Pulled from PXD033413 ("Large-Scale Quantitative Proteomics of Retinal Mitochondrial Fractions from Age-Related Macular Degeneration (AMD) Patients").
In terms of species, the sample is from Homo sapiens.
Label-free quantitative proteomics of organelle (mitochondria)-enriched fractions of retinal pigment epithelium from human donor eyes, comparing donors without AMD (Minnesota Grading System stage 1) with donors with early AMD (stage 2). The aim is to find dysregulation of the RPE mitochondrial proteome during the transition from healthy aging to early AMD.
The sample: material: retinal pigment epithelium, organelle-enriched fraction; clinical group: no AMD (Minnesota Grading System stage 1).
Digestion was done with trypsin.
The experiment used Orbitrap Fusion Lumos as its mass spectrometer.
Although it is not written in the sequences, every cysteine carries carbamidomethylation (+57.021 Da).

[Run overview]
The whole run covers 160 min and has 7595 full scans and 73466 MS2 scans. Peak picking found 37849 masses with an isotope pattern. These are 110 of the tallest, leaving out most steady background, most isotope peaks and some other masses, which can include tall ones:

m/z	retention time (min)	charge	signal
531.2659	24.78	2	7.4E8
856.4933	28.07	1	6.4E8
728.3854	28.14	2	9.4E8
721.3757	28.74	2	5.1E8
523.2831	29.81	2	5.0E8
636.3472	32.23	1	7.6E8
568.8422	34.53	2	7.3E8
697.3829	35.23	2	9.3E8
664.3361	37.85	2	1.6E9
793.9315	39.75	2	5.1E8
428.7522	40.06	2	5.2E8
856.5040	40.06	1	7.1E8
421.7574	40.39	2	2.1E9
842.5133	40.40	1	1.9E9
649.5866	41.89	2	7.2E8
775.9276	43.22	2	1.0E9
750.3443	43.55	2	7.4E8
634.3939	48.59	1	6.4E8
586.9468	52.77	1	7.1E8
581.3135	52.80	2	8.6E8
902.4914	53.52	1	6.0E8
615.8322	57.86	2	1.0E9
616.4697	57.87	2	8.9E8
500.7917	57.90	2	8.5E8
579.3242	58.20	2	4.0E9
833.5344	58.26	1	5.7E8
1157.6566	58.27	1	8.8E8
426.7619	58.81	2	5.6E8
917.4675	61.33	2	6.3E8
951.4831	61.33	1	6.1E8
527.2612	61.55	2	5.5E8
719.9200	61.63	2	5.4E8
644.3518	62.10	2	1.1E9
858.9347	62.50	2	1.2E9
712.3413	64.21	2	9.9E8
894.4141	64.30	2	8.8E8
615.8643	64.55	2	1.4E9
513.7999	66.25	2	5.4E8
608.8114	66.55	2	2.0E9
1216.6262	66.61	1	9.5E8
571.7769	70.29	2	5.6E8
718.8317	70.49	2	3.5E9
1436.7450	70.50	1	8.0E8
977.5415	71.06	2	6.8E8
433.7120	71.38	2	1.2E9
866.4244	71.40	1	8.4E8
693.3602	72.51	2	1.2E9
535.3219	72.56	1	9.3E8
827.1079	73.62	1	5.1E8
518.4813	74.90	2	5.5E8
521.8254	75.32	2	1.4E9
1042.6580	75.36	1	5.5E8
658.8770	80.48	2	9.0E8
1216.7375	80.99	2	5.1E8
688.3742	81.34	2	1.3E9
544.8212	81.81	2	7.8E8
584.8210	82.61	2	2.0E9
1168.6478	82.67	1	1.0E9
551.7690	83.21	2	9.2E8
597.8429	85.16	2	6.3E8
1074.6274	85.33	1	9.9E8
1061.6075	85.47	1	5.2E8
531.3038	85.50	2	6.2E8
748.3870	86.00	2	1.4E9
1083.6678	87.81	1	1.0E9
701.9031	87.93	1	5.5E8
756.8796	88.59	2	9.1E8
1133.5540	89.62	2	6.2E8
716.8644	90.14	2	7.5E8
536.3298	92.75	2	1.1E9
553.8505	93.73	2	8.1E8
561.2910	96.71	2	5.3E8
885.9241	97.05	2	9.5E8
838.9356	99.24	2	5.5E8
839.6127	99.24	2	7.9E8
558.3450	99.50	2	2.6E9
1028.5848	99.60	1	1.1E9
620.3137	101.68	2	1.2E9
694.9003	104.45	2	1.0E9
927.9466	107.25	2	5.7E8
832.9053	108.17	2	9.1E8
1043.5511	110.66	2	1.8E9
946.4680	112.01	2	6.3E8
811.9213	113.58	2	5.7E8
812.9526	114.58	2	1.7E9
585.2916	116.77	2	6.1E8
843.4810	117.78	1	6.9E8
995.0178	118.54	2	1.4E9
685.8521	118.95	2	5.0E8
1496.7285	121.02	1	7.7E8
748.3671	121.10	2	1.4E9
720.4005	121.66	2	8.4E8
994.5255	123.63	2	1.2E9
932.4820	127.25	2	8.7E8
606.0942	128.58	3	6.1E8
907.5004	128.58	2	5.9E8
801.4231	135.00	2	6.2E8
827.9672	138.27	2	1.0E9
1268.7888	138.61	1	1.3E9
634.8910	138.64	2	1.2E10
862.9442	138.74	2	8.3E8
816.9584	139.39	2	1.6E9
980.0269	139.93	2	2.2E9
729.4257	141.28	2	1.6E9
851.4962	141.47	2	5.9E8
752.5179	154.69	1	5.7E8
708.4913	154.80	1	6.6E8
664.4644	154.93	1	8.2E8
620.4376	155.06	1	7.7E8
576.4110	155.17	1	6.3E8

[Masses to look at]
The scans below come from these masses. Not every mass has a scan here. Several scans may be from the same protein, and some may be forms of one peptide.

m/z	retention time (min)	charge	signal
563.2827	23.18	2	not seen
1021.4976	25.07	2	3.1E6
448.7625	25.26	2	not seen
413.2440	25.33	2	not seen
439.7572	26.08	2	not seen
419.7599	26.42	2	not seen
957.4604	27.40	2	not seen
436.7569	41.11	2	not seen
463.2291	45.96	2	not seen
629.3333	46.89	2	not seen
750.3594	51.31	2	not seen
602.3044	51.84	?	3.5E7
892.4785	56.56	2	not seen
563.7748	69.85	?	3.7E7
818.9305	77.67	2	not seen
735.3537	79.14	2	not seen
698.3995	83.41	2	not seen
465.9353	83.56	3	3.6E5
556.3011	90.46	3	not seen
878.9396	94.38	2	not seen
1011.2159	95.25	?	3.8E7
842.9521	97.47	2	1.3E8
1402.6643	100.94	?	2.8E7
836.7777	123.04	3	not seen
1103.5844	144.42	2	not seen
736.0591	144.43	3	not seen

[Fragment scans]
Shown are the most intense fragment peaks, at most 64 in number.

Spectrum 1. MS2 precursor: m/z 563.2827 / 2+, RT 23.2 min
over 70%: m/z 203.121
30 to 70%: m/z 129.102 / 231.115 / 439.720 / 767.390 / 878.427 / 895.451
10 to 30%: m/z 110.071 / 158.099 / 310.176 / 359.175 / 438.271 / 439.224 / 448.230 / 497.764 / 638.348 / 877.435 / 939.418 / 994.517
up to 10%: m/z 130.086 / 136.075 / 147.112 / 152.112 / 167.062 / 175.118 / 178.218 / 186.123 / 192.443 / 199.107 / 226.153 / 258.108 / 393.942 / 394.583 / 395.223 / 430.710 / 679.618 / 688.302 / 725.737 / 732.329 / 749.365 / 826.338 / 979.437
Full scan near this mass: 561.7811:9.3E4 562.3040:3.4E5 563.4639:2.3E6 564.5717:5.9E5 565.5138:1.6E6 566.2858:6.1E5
First choice: MVQEAEKYK, 0.99
Fragment assignments: 129.10 is y1-H2O | 130.09 is y1-NH3 | 136.08 is imm Y | 147.11 is y1 | 203.12 is a2 | 231.12 is b2 | 258.11 is int(QE) | 310.18 is y2 | 359.18 is b3 | 438.27 is y3 | 439.22 is y7-H2O++ | 439.72 is y7-NH3++ | 448.23 is y7++ | 497.76 is y8++ | 638.35 is y5 | 688.30 is b6 | 767.39 is y6 | 877.44 is y7-H2O | 878.43 is y7-NH3 | 895.45 is y7 | 994.52 is y8

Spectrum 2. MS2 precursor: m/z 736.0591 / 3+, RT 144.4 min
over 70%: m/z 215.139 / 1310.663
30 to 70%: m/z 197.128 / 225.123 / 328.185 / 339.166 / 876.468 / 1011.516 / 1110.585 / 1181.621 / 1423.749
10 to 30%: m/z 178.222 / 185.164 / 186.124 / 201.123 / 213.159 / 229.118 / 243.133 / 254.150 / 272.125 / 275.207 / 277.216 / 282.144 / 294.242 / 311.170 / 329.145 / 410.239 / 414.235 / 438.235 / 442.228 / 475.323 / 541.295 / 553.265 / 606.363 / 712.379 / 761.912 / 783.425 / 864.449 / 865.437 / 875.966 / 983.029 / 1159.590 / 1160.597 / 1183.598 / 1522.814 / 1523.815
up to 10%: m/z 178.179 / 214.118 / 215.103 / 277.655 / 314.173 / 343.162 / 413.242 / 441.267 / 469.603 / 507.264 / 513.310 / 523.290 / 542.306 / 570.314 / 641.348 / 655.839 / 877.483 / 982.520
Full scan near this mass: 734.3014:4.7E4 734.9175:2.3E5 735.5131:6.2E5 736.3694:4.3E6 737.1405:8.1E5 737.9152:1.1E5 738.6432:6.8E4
First choice: ELGGVDLVIEAVFEEMSLKK, 0.99
Fragment assignments: 185.16 is int(LV-CO) | 201.12 is int(SL) | 213.16 is int(LV) | 214.12 is int(GGV) | 215.10 is int(VD) | 215.14 is a2 | 225.12 is b2-H2O | 229.12 is int(DL) | 243.13 is b2 | 272.13 is int(GVD) | 275.21 is y2 | 282.14 is b3-H2O | 314.17 is int(IEA) | 328.19 is int(VDL) | 329.15 is int(GGVD) | 339.17 is b4-H2O | 413.24 is int(VIEA) | 438.24 is b5-H2O | 441.27 is int(DLVI) | 475.32 is y4 | 553.27 is b6-H2O | 606.36 is y5 | 655.84 is y11++ | 712.38 is y12++ | 761.91 is y13++ | 783.43 is b8 | 864.45 is y7 | 875.97 is y15++ | 876.47 is y15++ iso1 | 982.52 is y18++ | 983.03 is y18++ iso1 | 1011.52 is y8 | 1110.59 is y9 | 1181.62 is y10 | 1310.66 is y11 | 1423.75 is y12 | 1522.81 is y13 | 1523.82 is y13 iso1

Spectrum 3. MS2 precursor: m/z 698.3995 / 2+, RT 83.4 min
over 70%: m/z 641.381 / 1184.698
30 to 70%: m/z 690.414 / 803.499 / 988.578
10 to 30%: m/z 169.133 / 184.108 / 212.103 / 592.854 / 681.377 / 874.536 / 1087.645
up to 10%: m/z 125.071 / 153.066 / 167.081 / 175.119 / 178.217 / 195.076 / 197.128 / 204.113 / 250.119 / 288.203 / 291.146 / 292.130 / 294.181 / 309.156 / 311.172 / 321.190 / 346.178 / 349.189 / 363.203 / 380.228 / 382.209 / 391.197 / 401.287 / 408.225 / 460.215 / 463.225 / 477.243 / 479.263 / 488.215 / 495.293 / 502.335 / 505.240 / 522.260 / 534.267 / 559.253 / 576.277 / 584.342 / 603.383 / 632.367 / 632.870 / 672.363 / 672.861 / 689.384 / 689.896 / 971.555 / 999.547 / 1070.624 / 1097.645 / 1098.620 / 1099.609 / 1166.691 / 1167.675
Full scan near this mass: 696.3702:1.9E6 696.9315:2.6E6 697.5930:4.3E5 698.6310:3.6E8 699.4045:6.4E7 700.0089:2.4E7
First choice: NPPVNAISTTLLR, 0.99
Fragment assignments: 169.13 is int(PV-CO) | 175.12 is y1 | 184.11 is a2 | 195.08 is b2-NH3 | 197.13 is int(PV) | 212.10 is b2 | 288.20 is y2 | 291.15 is b3-H2O | 292.13 is b3-NH3 | 294.18 is int(PPV) | 309.16 is b3 | 311.17 is int(PVN) | 380.23 is a4 | 382.21 is int(PVNA) | 391.20 is b4-NH3 | 401.29 is y3 | 408.23 is b4 | 479.26 is int(PPVNA) | 495.29 is int(PVNAI) | 502.34 is y4 | 505.24 is b5-NH3 | 576.28 is b6-NH3 | 584.34 is y11-NH3++ | 592.85 is y11++ | 603.38 is y5 | 632.87 is y12-NH3++ | 641.38 is y12++ | 690.41 is y6 | 803.50 is y7 | 874.54 is y8 | 971.56 is y9-NH3 | 988.58 is y9 | 1070.62 is y10-NH3 | 1087.65 is y10 | 1166.69 is y11-H2O | 1167.68 is y11-NH3 | 1184.70 is y11

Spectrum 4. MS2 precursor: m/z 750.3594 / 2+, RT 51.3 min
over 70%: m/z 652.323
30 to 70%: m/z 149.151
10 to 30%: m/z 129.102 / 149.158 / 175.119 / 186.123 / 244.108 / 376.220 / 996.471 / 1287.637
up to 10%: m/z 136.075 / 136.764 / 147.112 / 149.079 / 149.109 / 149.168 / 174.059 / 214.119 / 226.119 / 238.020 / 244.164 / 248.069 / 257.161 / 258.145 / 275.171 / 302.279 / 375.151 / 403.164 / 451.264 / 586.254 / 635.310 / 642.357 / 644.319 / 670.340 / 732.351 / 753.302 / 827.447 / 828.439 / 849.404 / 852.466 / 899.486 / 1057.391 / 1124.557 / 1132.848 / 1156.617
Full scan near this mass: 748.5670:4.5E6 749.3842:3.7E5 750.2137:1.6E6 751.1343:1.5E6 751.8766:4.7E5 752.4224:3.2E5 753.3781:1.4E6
First choice: unassigned

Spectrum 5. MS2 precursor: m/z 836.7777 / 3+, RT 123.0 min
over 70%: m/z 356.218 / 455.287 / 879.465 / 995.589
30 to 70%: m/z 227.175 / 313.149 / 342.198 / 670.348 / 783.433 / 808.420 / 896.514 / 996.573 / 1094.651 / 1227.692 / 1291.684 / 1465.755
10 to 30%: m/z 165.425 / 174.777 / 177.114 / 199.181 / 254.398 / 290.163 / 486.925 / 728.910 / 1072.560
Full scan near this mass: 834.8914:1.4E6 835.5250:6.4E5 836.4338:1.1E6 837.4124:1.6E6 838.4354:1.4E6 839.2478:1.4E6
First choice: LLEVIPSQYSSPTTIATVM[Oxidation]NLSK, 0.90
Fragment assignments: 199.18 is a2 | 227.18 is b2 | 313.15 is int(PSQ) | 356.22 is b3 | 455.29 is b4 | 808.42 is y7 | 879.47 is y8 | 1227.69 is y12-CH4SO | 1291.68 is y12 | 1465.76 is y14

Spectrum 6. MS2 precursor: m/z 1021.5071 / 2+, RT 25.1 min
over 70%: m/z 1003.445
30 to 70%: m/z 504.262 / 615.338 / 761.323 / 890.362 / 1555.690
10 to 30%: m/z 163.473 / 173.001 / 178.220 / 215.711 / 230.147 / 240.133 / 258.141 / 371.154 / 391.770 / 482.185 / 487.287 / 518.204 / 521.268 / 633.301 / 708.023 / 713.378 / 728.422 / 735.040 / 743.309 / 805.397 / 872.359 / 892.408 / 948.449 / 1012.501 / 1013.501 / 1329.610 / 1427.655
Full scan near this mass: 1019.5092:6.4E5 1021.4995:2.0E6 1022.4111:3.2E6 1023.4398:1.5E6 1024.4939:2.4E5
First choice: KETKPEPMEEDLPENKK, 0.90
Fragment assignments: 230.15 is a2 | 240.13 is b2-H2O | 258.14 is b2 | 487.29 is b4 | 615.34 is y5 | 713.38 is b6 | 728.42 is y6 | 948.45 is b16++ | 1012.50 is prec-H2O++ | 1329.61 is y11 | 1427.66 is b12 | 1555.69 is y13

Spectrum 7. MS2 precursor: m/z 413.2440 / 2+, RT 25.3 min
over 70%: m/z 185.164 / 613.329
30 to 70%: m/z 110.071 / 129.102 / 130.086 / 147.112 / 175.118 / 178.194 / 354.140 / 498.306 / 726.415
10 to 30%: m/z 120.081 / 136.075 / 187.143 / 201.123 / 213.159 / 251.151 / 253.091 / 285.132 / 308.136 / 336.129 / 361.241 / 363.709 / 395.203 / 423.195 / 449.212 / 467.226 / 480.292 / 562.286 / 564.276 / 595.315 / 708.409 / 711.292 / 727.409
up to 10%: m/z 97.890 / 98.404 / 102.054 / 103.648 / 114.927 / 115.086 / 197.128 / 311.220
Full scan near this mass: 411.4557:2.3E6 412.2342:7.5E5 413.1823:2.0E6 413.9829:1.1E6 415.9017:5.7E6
First choice: VIDHTIK, 0.99
Fragment assignments: 110.07 is imm H | 129.10 is y1-H2O | 130.09 is y1-NH3 | 147.11 is y1 | 185.16 is a2 | 213.16 is b2 | 253.09 is int(DH) | 336.13 is int(DHT-H2O) | 354.14 is int(DHT) | 361.24 is y3 | 363.71 is y6++ | 467.23 is int(IDHT) | 480.29 is y4-H2O | 498.31 is y4 | 595.32 is y5-H2O | 613.33 is y5 | 708.41 is y6-H2O | 726.42 is y6

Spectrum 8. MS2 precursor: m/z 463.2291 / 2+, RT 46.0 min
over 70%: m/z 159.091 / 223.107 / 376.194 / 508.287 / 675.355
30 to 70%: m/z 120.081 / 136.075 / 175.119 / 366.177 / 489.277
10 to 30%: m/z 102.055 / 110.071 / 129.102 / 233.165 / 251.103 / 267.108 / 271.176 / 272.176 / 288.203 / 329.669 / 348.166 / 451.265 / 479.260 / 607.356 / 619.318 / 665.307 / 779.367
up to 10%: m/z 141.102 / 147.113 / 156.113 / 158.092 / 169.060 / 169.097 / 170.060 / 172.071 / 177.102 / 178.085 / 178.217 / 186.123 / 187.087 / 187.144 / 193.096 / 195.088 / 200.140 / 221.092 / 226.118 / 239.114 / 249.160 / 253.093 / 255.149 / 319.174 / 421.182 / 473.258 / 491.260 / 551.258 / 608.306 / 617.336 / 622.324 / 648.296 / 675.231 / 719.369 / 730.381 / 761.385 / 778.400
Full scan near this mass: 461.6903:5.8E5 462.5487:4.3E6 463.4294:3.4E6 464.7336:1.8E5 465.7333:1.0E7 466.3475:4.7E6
First choice: SYWLGSGR, 0.98
Fragment assignments: 136.08 is imm Y | 158.09 is y1-NH3 | 159.09 is imm W | 175.12 is y1 | 223.11 is a2 | 251.10 is b2 | 319.17 is y3 | 329.67 is y6-NH3++ | 376.19 is y4 | 489.28 is y5 | 675.36 is y6
Probably mixed in: HEVLEGNVGYLR, 3+, precursor 462.58. Ions: 267.11 is b2 | 288.20 is y2 | 366.18 is b3 | 451.27 is y3 | 479.26 is b4 | 508.29 is y4 | 607.36 is y5 | 608.31 is b5 | 779.37 is b7

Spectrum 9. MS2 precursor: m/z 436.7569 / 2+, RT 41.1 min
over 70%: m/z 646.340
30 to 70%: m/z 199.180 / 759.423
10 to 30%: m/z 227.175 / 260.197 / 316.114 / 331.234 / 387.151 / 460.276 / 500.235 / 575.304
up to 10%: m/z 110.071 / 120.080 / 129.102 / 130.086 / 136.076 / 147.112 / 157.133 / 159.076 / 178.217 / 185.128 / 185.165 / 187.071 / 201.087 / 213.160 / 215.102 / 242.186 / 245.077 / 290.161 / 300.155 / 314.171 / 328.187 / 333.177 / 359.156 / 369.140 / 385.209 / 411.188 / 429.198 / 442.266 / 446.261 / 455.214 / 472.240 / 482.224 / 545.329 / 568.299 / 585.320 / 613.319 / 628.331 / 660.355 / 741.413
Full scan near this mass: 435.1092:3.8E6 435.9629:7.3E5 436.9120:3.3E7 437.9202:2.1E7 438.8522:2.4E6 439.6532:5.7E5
First choice: ILADEALK, 0.99
Fragment assignments: 129.10 is y1-H2O | 130.09 is y1-NH3 | 147.11 is y1 | 157.13 is int(LA-CO) | 159.08 is int(AD-CO) | 185.13 is int(LA) | 187.07 is int(AD) | 199.18 is a2 | 201.09 is int(EA) | 227.18 is b2 | 242.19 is y2-H2O | 245.08 is int(DE) | 260.20 is y2 | 300.16 is int(LAD) | 314.17 is int(EAL) | 316.11 is int(ADE) | 331.23 is y3 | 387.15 is int(ADEA) | 429.20 is int(LADE) | 442.27 is y4-H2O | 460.28 is y4 | 575.30 is y5 | 585.32 is a6 | 613.32 is b6 | 628.33 is y6-H2O | 646.34 is y6 | 741.41 is y7-H2O | 759.42 is y7

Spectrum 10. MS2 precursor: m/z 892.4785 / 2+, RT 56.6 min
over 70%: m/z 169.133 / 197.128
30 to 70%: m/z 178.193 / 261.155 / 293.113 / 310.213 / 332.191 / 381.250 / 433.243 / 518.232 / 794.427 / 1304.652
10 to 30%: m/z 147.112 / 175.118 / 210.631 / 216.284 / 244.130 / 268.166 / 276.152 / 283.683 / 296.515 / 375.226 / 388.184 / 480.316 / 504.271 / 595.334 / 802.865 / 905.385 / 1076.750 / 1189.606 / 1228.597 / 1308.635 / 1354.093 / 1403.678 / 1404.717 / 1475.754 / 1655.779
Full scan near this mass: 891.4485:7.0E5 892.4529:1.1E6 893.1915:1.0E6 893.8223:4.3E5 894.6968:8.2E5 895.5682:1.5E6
First choice: PVIAVDSDKNQLATANK, 0.99
Fragment assignments: 147.11 is y1 | 169.13 is a2 | 197.13 is b2 | 244.13 is y2-NH3 | 261.16 is y2 | 310.21 is b3 | 332.19 is y3 | 381.25 is b4 | 433.24 is y4 | 480.32 is b5 | 504.27 is y5 | 595.33 is b6 | 794.43 is y15++ | 1189.61 is y11 | 1304.65 is y12

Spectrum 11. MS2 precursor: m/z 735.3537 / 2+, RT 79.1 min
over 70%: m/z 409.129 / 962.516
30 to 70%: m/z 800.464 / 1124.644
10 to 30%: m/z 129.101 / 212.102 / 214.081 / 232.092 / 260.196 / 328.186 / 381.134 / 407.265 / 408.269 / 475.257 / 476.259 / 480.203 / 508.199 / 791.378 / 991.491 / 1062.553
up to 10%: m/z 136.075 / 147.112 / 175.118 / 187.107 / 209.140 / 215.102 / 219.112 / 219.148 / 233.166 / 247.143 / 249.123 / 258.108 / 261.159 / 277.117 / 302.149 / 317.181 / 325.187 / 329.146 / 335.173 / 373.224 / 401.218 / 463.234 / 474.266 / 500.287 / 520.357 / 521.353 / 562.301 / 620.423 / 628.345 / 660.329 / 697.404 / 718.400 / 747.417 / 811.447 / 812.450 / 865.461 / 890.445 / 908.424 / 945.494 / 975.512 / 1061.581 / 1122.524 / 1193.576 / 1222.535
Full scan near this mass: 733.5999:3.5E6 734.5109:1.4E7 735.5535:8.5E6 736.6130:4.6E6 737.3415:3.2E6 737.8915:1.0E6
First choice: CQ[Ammonia-loss]HVPFGVVQGMK, 0.75
Fragment assignments: 129.10 is y1-H2O | 147.11 is y1 | 302.15 is int(PFG) | 335.17 is y3 | 381.13 is a3 | 401.22 is int(VPFG) | 409.13 is b3 | 463.23 is y4 | 480.20 is a4 | 500.29 is int(PFGVV) | 508.20 is b4 | 562.30 is y5 | 628.35 is int(PFGVVQ) | 718.40 is y7 | 865.46 is y8 | 945.49 is y9-NH3 | 962.52 is y9 | 1061.58 is y10

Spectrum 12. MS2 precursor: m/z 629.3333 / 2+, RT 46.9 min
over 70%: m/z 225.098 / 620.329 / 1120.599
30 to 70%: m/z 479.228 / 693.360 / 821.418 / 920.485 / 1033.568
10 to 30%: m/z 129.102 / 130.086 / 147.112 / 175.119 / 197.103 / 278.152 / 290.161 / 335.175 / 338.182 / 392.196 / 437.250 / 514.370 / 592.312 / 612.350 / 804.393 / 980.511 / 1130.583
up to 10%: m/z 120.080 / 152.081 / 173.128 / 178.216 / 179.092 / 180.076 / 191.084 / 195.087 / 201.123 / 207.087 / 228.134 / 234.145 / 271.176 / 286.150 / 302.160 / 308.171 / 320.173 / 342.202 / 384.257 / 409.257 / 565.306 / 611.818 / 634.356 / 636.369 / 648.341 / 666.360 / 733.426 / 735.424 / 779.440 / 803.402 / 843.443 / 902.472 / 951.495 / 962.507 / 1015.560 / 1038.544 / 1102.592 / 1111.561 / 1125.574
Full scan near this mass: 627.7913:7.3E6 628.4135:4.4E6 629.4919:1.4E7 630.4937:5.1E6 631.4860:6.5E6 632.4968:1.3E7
First choice: HSLVQTLSGGMK, 0.99
Fragment assignments: 129.10 is y1-H2O | 130.09 is y1-NH3 | 147.11 is y1 | 173.13 is int(SL-CO) | 197.10 is a2 | 201.12 is int(SL) | 207.09 is b2-H2O | 225.10 is b2 | 228.13 is int(VQ) | 278.15 is y2 | 320.17 is b3-H2O | 335.18 is y3 | 338.18 is b3 | 392.20 is y4 | 409.26 is a4 | 437.25 is b4 | 479.23 is y5 | 565.31 is b5 | 592.31 is y6 | 620.33 is prec-H2O++ | 648.34 is b6-H2O | 666.36 is b6 | 693.36 is y7 | 779.44 is b7 | 803.40 is y8-H2O | 804.39 is y8-NH3 | 821.42 is y8 | 902.47 is y9-H2O | 920.49 is y9 | 962.51 is b10-H2O | 980.51 is b10 | 1015.56 is y10-H2O | 1033.57 is y10 | 1102.59 is y11-H2O | 1111.56 is b11 | 1120.60 is y11

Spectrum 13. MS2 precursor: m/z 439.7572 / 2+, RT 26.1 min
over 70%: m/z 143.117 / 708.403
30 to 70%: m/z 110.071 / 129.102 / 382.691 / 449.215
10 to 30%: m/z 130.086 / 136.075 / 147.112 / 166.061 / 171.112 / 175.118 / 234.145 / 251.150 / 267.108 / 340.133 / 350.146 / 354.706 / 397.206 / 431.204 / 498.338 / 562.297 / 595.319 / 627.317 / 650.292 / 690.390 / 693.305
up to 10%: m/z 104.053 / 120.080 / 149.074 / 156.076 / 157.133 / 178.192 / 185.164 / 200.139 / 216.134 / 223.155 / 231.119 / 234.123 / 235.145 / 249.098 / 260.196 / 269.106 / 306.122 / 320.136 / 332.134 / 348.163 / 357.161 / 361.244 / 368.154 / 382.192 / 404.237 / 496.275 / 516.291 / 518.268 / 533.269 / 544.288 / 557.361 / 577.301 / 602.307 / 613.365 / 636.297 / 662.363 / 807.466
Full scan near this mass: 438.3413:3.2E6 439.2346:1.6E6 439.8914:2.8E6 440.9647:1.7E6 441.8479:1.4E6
First choice: AVID[Dehydrated]HTIK, 0.85
Fragment assignments: 110.07 is imm H | 129.10 is y1-H2O | 130.09 is y1-NH3 | 143.12 is a2 | 147.11 is y1 | 171.11 is b2 | 260.20 is y2 | 348.16 is int(ID[Dehydrated]H) | 354.71 is y6++ | 361.24 is y3 | 404.24 is y7++ | 449.22 is int(ID[Dehydrated]HT) | 518.27 is b5 | 577.30 is y5-H2O | 595.32 is y5 | 690.39 is y6-H2O | 708.40 is y6 | 807.47 is y7

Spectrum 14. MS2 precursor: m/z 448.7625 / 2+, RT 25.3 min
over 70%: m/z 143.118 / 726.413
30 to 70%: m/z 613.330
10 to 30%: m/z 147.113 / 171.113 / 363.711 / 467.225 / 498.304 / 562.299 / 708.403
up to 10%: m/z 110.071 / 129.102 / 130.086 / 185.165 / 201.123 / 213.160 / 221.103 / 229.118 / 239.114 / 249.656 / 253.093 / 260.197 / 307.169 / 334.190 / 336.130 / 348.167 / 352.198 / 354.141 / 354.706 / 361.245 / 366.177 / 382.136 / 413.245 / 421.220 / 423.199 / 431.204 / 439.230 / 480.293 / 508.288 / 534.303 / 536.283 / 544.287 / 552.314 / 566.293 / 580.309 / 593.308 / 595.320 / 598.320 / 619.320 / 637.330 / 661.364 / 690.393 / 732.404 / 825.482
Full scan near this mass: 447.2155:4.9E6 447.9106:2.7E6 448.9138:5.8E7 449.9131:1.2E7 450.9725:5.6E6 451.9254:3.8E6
Against scan 13, this peptide measures about 18.01 Da heavier. The peaks in common include that scan's b2, y1, y2 and y3. Moved by the same mass, divided by the ion's charge: that scan's b5 to 536.28, y5 to 613.33, y6 to 726.41, y6++ to 363.71, y7 to 825.48.
First choice: AVIDHTIK, 0.99
Fragment assignments: 110.07 is imm H | 129.10 is y1-H2O | 130.09 is y1-NH3 | 143.12 is a2 | 147.11 is y1 | 171.11 is b2 | 185.17 is int(VI-CO) | 201.12 is int(ID-CO) | 213.16 is int(VI) | 221.10 is int(HT-H2O) | 229.12 is int(ID) | 239.11 is int(HT) | 249.66 is y4++ | 253.09 is int(DH) | 260.20 is y2 | 307.17 is y5++ | 334.19 is int(HTI-H2O) | 336.13 is int(DHT-H2O) | 352.20 is int(HTI) | 354.14 is int(DHT) | 354.71 is y6-H2O++ | 361.25 is y3 | 363.71 is y6++ | 366.18 is int(IDH) | 413.25 is y7++ | 467.23 is int(IDHT) | 480.29 is y4-H2O | 498.30 is y4 | 508.29 is a5 | 536.28 is b5 | 595.32 is y5-H2O | 613.33 is y5 | 619.32 is b6-H2O | 637.33 is b6 | 708.40 is y6-H2O | 726.41 is y6 | 732.40 is b7-H2O | 825.48 is y7

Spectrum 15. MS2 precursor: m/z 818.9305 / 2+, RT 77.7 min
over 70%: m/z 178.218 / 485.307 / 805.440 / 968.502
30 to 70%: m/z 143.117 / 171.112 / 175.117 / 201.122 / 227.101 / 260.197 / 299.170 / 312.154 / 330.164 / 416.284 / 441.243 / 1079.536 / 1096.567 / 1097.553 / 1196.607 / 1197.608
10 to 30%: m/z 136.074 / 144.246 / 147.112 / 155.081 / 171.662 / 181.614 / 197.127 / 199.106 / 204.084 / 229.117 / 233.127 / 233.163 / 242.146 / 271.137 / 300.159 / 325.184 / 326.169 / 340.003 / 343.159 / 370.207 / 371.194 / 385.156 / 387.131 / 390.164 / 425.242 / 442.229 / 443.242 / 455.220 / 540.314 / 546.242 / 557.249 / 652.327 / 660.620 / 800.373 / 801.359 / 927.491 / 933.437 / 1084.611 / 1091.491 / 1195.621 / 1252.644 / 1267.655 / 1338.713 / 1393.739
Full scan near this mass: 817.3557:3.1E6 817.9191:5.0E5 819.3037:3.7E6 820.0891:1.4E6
First choice: AVQAAVQ[Deamidated]YPYEVGIK, 0.99
Fragment assignments: 136.07 is imm Y | 143.12 is a2 | 147.11 is y1 | 171.11 is b2 | 260.20 is y2 | 271.14 is int(QAA) | 299.17 is b3 | 370.21 is b4 | 371.19 is int(AAVQ[Deamidated]) | 390.16 is int(Q[Deamidated]YP) | 416.28 is y4 | 441.24 is b5 | 540.31 is b6 | 652.33 is b7-NH3 | 805.44 is y7 | 968.50 is y8 | 1079.54 is y9-H2O | 1097.55 is y9 | 1196.61 is y10 | 1197.61 is y10 iso1 | 1267.66 is y11

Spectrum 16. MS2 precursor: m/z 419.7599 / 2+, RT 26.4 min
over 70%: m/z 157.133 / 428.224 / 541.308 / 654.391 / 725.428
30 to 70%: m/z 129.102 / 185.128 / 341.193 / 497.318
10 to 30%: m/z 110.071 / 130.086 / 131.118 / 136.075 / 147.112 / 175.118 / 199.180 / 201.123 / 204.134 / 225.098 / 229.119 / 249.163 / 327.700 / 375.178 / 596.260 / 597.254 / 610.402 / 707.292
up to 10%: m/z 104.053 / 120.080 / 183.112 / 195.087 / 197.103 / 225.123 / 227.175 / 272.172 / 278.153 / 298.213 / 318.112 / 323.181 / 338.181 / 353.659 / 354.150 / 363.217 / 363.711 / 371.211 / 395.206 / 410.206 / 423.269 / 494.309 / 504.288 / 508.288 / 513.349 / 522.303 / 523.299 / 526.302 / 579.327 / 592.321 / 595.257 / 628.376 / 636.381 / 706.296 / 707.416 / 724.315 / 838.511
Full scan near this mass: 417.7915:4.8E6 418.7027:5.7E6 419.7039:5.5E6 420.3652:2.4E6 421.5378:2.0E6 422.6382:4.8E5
First choice: IAIISHGK, 0.99
Fragment assignments: 110.07 is imm H | 129.10 is y1-H2O | 130.09 is y1-NH3 | 147.11 is y1 | 157.13 is a2 | 183.11 is int(IS-H2O) | 185.13 is b2 | 195.09 is int(HG) | 197.10 is int(SH-CO) | 199.18 is int(II-CO) | 201.12 is int(IS) | 204.13 is y2 | 225.10 is int(SH) | 227.18 is int(II) | 298.21 is b3 | 323.18 is y3-H2O | 327.70 is y6++ | 338.18 is int(ISH) | 341.19 is y3 | 363.22 is y7++ | 428.22 is y4 | 523.30 is y5-H2O | 541.31 is y5 | 636.38 is y6-H2O | 654.39 is y6 | 707.42 is y7-H2O | 725.43 is y7 | 838.51 is prec

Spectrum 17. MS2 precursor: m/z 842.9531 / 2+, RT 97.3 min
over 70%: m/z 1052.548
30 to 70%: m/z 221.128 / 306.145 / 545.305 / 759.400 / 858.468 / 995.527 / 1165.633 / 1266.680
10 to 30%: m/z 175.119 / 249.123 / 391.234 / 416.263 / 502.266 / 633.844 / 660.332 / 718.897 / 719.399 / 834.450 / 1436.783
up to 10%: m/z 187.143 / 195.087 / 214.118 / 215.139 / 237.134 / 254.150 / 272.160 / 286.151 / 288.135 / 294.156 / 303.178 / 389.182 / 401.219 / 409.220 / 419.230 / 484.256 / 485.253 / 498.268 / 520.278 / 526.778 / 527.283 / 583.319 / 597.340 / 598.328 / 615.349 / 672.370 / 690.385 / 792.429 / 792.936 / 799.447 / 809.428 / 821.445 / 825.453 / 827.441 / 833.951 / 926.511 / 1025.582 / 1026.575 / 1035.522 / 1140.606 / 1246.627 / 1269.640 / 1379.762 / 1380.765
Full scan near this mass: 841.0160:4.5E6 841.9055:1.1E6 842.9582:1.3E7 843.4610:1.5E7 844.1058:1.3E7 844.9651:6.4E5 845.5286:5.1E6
First choice: TFGLTLGHVVDEIQR, 0.99
Fragment assignments: 175.12 is y1 | 187.14 is int(LT-CO) | 195.09 is int(GH) | 215.14 is int(LT) | 221.13 is a2 | 237.13 is int(HV) | 249.12 is b2 | 254.15 is int(GLT-H2O) | 272.16 is int(GLT) | 286.15 is y2-NH3 | 288.14 is b3-H2O | 294.16 is int(GHV) | 303.18 is y2 | 306.15 is b3 | 391.23 is a4 | 401.22 is b4-H2O | 409.22 is int(TLGH) | 416.26 is y3 | 419.23 is b4 | 498.27 is y8++ | 502.27 is b5-H2O | 520.28 is b5 | 526.78 is y9++ | 527.28 is y9++ iso1 | 545.31 is y4 | 583.32 is y10++ | 615.35 is b6-H2O | 633.84 is y11++ | 660.33 is y5 | 672.37 is b7-H2O | 690.39 is b7 | 718.90 is y13++ | 719.40 is y13++ iso1 | 759.40 is y6 | 792.43 is y14++ | 792.94 is y14++ iso1 | 799.45 is a8 | 809.43 is b8-H2O | 827.44 is b8 | 833.95 is prec-H2O++ | 834.45 is prec-H2O++ iso1 | 858.47 is y7 | 926.51 is b9 | 995.53 is y8 | 1025.58 is b10 | 1035.52 is y9-NH3 | 1052.55 is y9 | 1140.61 is b11 | 1165.63 is y10 | 1266.68 is y11 | 1269.64 is b12 | 1379.76 is y12 | 1380.77 is y12 iso1 | 1436.78 is y13

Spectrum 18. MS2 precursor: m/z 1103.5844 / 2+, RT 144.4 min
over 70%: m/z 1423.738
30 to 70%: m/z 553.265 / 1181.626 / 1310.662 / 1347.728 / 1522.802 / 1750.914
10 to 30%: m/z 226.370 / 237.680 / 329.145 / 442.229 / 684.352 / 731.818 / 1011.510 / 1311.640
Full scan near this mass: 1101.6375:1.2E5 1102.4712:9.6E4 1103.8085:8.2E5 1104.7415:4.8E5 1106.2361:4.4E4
The same neutral mass as scan 2, at another charge and at about the same time. The peaks in common include that scan's y8, y10, y11, y12 and y13.
First choice: ELGGVDLVIEAVFEEMSLKK, 0.90
Fragment assignments: 329.15 is int(GGVD) | 684.35 is b7 | 1011.51 is y8 | 1181.63 is y10 | 1310.66 is y11 | 1423.74 is y12 | 1522.80 is y13 | 1750.91 is y15

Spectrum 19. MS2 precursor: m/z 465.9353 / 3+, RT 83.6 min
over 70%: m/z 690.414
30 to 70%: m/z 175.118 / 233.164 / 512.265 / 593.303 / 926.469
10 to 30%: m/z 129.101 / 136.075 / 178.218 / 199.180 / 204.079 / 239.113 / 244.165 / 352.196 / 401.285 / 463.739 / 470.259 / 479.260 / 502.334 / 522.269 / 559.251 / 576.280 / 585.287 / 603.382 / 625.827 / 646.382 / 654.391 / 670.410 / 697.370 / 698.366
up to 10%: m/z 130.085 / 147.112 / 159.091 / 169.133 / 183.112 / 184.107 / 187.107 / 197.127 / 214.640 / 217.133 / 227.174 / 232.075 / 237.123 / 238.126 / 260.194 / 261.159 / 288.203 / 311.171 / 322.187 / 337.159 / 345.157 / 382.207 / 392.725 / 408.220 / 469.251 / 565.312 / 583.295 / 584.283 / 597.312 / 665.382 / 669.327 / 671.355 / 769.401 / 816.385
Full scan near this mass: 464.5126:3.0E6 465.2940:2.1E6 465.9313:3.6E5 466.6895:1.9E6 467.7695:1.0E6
Same neutral mass as scan 3, at another charge and at about the same time. The peaks in common include scan 3's b4, y1, y2, y3, y4, y5 and y6.
First choice: NPPVNAISTTLLR, 0.99
Fragment assignments: 175.12 is y1 | 184.11 is a2 | 288.20 is y2 | 311.17 is int(PVN) | 382.21 is int(PVNA) | 401.29 is y3 | 408.22 is b4 | 479.26 is int(PPVNA) | 502.33 is y4 | 522.27 is b5 | 565.31 is a6 | 576.28 is b6-NH3 | 593.30 is b6 | 603.38 is y5 | 690.41 is y6

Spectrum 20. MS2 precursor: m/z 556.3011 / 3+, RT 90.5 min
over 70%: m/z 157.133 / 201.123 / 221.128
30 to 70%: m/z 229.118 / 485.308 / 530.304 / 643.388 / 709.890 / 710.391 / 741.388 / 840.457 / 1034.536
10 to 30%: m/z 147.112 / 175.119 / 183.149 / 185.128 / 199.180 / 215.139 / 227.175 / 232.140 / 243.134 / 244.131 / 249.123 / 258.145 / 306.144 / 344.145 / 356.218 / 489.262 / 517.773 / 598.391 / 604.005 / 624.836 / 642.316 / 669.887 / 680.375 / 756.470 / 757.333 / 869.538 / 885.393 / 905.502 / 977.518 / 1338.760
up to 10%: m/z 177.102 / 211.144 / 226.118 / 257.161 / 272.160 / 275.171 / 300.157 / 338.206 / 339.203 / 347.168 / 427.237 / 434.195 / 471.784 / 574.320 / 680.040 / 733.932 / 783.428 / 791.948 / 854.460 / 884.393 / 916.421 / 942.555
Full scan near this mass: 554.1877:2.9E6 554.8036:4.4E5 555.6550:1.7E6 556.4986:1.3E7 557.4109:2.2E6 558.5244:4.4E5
Against scan 17, the neutral mass is about 18.01 Da lighter. Shared peaks include scan 17's b2, b3 and y1. Moved by the same mass, divided by the ion's charge: scan 17's y5 to 642.32, y6 to 741.39, y7 to 840.46, y8 to 977.52, y8++ to 489.26.
First choice: TFGLTLGHVVD[Dehydrated]EIQR, 0.75; else TFGLTLGHVVDE[Dehydrated]IQR, 0.10
The peaks do not settle the modification site.
Fragment assignments under the best match: 175.12 is y1 | 221.13 is a2 | 249.12 is b2 | 272.16 is int(GLT) | 306.14 is b3 | 489.26 is y8++ | 517.77 is y9++ | 624.84 is y11++ | 642.32 is y5 | 709.89 is y13++ | 710.39 is y13++ iso1 | 741.39 is y6 | 783.43 is y14++ | 840.46 is y7 | 977.52 is y8 | 1034.54 is y9

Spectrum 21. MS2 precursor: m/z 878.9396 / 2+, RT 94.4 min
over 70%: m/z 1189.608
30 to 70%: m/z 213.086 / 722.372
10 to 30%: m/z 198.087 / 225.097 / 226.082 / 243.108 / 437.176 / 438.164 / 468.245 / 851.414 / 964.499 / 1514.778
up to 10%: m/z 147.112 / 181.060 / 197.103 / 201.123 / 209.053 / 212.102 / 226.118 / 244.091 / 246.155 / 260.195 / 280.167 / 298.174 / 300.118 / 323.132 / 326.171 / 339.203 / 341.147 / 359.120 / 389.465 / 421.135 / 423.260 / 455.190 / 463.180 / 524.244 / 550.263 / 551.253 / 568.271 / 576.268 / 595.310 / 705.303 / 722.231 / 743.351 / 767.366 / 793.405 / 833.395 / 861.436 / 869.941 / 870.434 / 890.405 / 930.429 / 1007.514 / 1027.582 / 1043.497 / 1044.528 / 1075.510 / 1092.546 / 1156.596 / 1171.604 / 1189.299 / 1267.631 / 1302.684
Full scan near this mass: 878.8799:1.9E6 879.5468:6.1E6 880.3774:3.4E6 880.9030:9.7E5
First choice: QNPDIPQLEPSDYLK, 0.99
Fragment assignments: 147.11 is y1 | 212.10 is int(NP) | 213.09 is int(PD) | 225.10 is b2-H2O | 226.08 is b2-NH3 | 226.12 is int(PQ) | 243.11 is b2 | 260.20 is y2 | 300.12 is int(PSD) | 323.13 is b3-NH3 | 326.17 is int(PDI) | 339.20 is int(IPQ) | 423.26 is y3 | 437.18 is b4-H2O | 438.16 is b4-NH3 | 455.19 is b4 | 463.18 is int(PSDY) | 468.25 is int(PQLE) | 550.26 is b5-H2O | 551.25 is b5-NH3 | 568.27 is b5 | 576.27 is int(PSDYL) | 595.31 is y10++ | 722.37 is y6 | 833.40 is y7-H2O | 851.41 is y7 | 869.94 is prec-H2O++ | 870.43 is prec-NH3++ | 964.50 is y8 | 1092.55 is y9 | 1171.60 is y10-H2O | 1189.61 is y10 | 1302.68 is y11 | 1514.78 is y13

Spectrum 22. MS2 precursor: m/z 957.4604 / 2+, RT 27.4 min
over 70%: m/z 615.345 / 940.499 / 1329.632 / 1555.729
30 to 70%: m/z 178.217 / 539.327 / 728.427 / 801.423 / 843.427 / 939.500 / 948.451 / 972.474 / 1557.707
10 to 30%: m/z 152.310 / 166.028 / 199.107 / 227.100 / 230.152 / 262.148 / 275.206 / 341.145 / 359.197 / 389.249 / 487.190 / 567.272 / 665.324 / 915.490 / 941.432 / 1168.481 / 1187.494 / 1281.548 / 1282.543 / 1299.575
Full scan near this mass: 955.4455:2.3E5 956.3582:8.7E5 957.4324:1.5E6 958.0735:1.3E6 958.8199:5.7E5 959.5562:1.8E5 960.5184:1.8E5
Compared with scan 6, the neutral mass is about 128.09 Da lighter. Recurring here: that scan's y5, y6 and y11. Shifted by that mass: scan 6's b12 to 1299.58 (b11 here).
First choice: ETKPEPMEEDLPENKK, 0.90
Fragment assignments: 275.21 is y2 | 341.15 is int(PEN) | 389.25 is y3 | 567.27 is b5-H2O | 615.35 is y5 | 665.32 is y11++ | 728.43 is y6 | 948.45 is prec-H2O++ | 1168.48 is b10-H2O | 1282.54 is b11-NH3 | 1299.58 is b11 | 1329.63 is y11 | 1555.73 is y13

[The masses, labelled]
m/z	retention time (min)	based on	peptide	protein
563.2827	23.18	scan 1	MVQEAEKYK	HSPA8 (or a close relative)
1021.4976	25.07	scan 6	KETKPEPMEEDLPENKK	STIP1
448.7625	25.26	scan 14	AVIDHTIK	EHHADH
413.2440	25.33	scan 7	VIDHTIK	EHHADH
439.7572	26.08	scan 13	AVID[Dehydrated]HTIK	EHHADH
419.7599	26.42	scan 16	IAIISHGK	ABCA2 (or a close relative)
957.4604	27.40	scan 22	ETKPEPMEEDLPENKK	STIP1
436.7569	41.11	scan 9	ILADEALK	EHHADH
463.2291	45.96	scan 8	SYWLGSGR	ABCA2
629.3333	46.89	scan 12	HSLVQTLSGGMK	ABCA2
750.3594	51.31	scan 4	not assigned	-
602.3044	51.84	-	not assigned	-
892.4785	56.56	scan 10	PVIAVDSDKNQLATANK	EHHADH
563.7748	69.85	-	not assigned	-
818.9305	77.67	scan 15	AVQAAVQ[Deamidated]YPYEVGIK	EHHADH
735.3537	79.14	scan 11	CQ[Ammonia-loss]HVPFGVVQGMK (uncertain)	RARS2, if the peptide is right
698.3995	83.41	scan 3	NPPVNAISTTLLR	EHHADH
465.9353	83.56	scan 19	NPPVNAISTTLLR	EHHADH
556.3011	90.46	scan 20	TFGLTLGHVVD[Dehydrated]EIQR (site uncertain)	EHHADH
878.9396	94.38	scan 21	QNPDIPQLEPSDYLK	EHHADH
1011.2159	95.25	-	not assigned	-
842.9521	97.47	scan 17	TFGLTLGHVVDEIQR	EHHADH
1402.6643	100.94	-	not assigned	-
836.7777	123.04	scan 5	LLEVIPSQYSSPTTIATVM[Oxidation]NLSK	EHHADH
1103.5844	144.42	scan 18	ELGGVDLVIEAVFEEMSLKK	EHHADH
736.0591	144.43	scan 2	ELGGVDLVIEAVFEEMSLKK	EHHADH

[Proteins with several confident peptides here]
- Scans 2, 3, 5, 7, 9, 10, 13, 14, 15, 17, 18, 19, 20 and 21: 10 peptides of Peroxisomal bifunctional enzyme (EHHADH, Q08426). These scans cover residues 18-30, 39-46, 71-85, 158-165, 236-250, 322-338, 371-390, 442-464 and 685-699 of its 723 residues.
- Scans 6 and 22: 2 peptides of Stress-induced-phosphoprotein 1 (STIP1, P31948). These scans cover residues 207-223 of its 543 residues.
- Scans 8, 12 and 16: 3 peptides of ATP-binding cassette sub-family A member 2 (ABCA2, Q9BZC7). These scans cover residues 934-941, 1117-1128 and 1191-1198 of its 2435 residues. 1 of the peptides could also come from a close relative.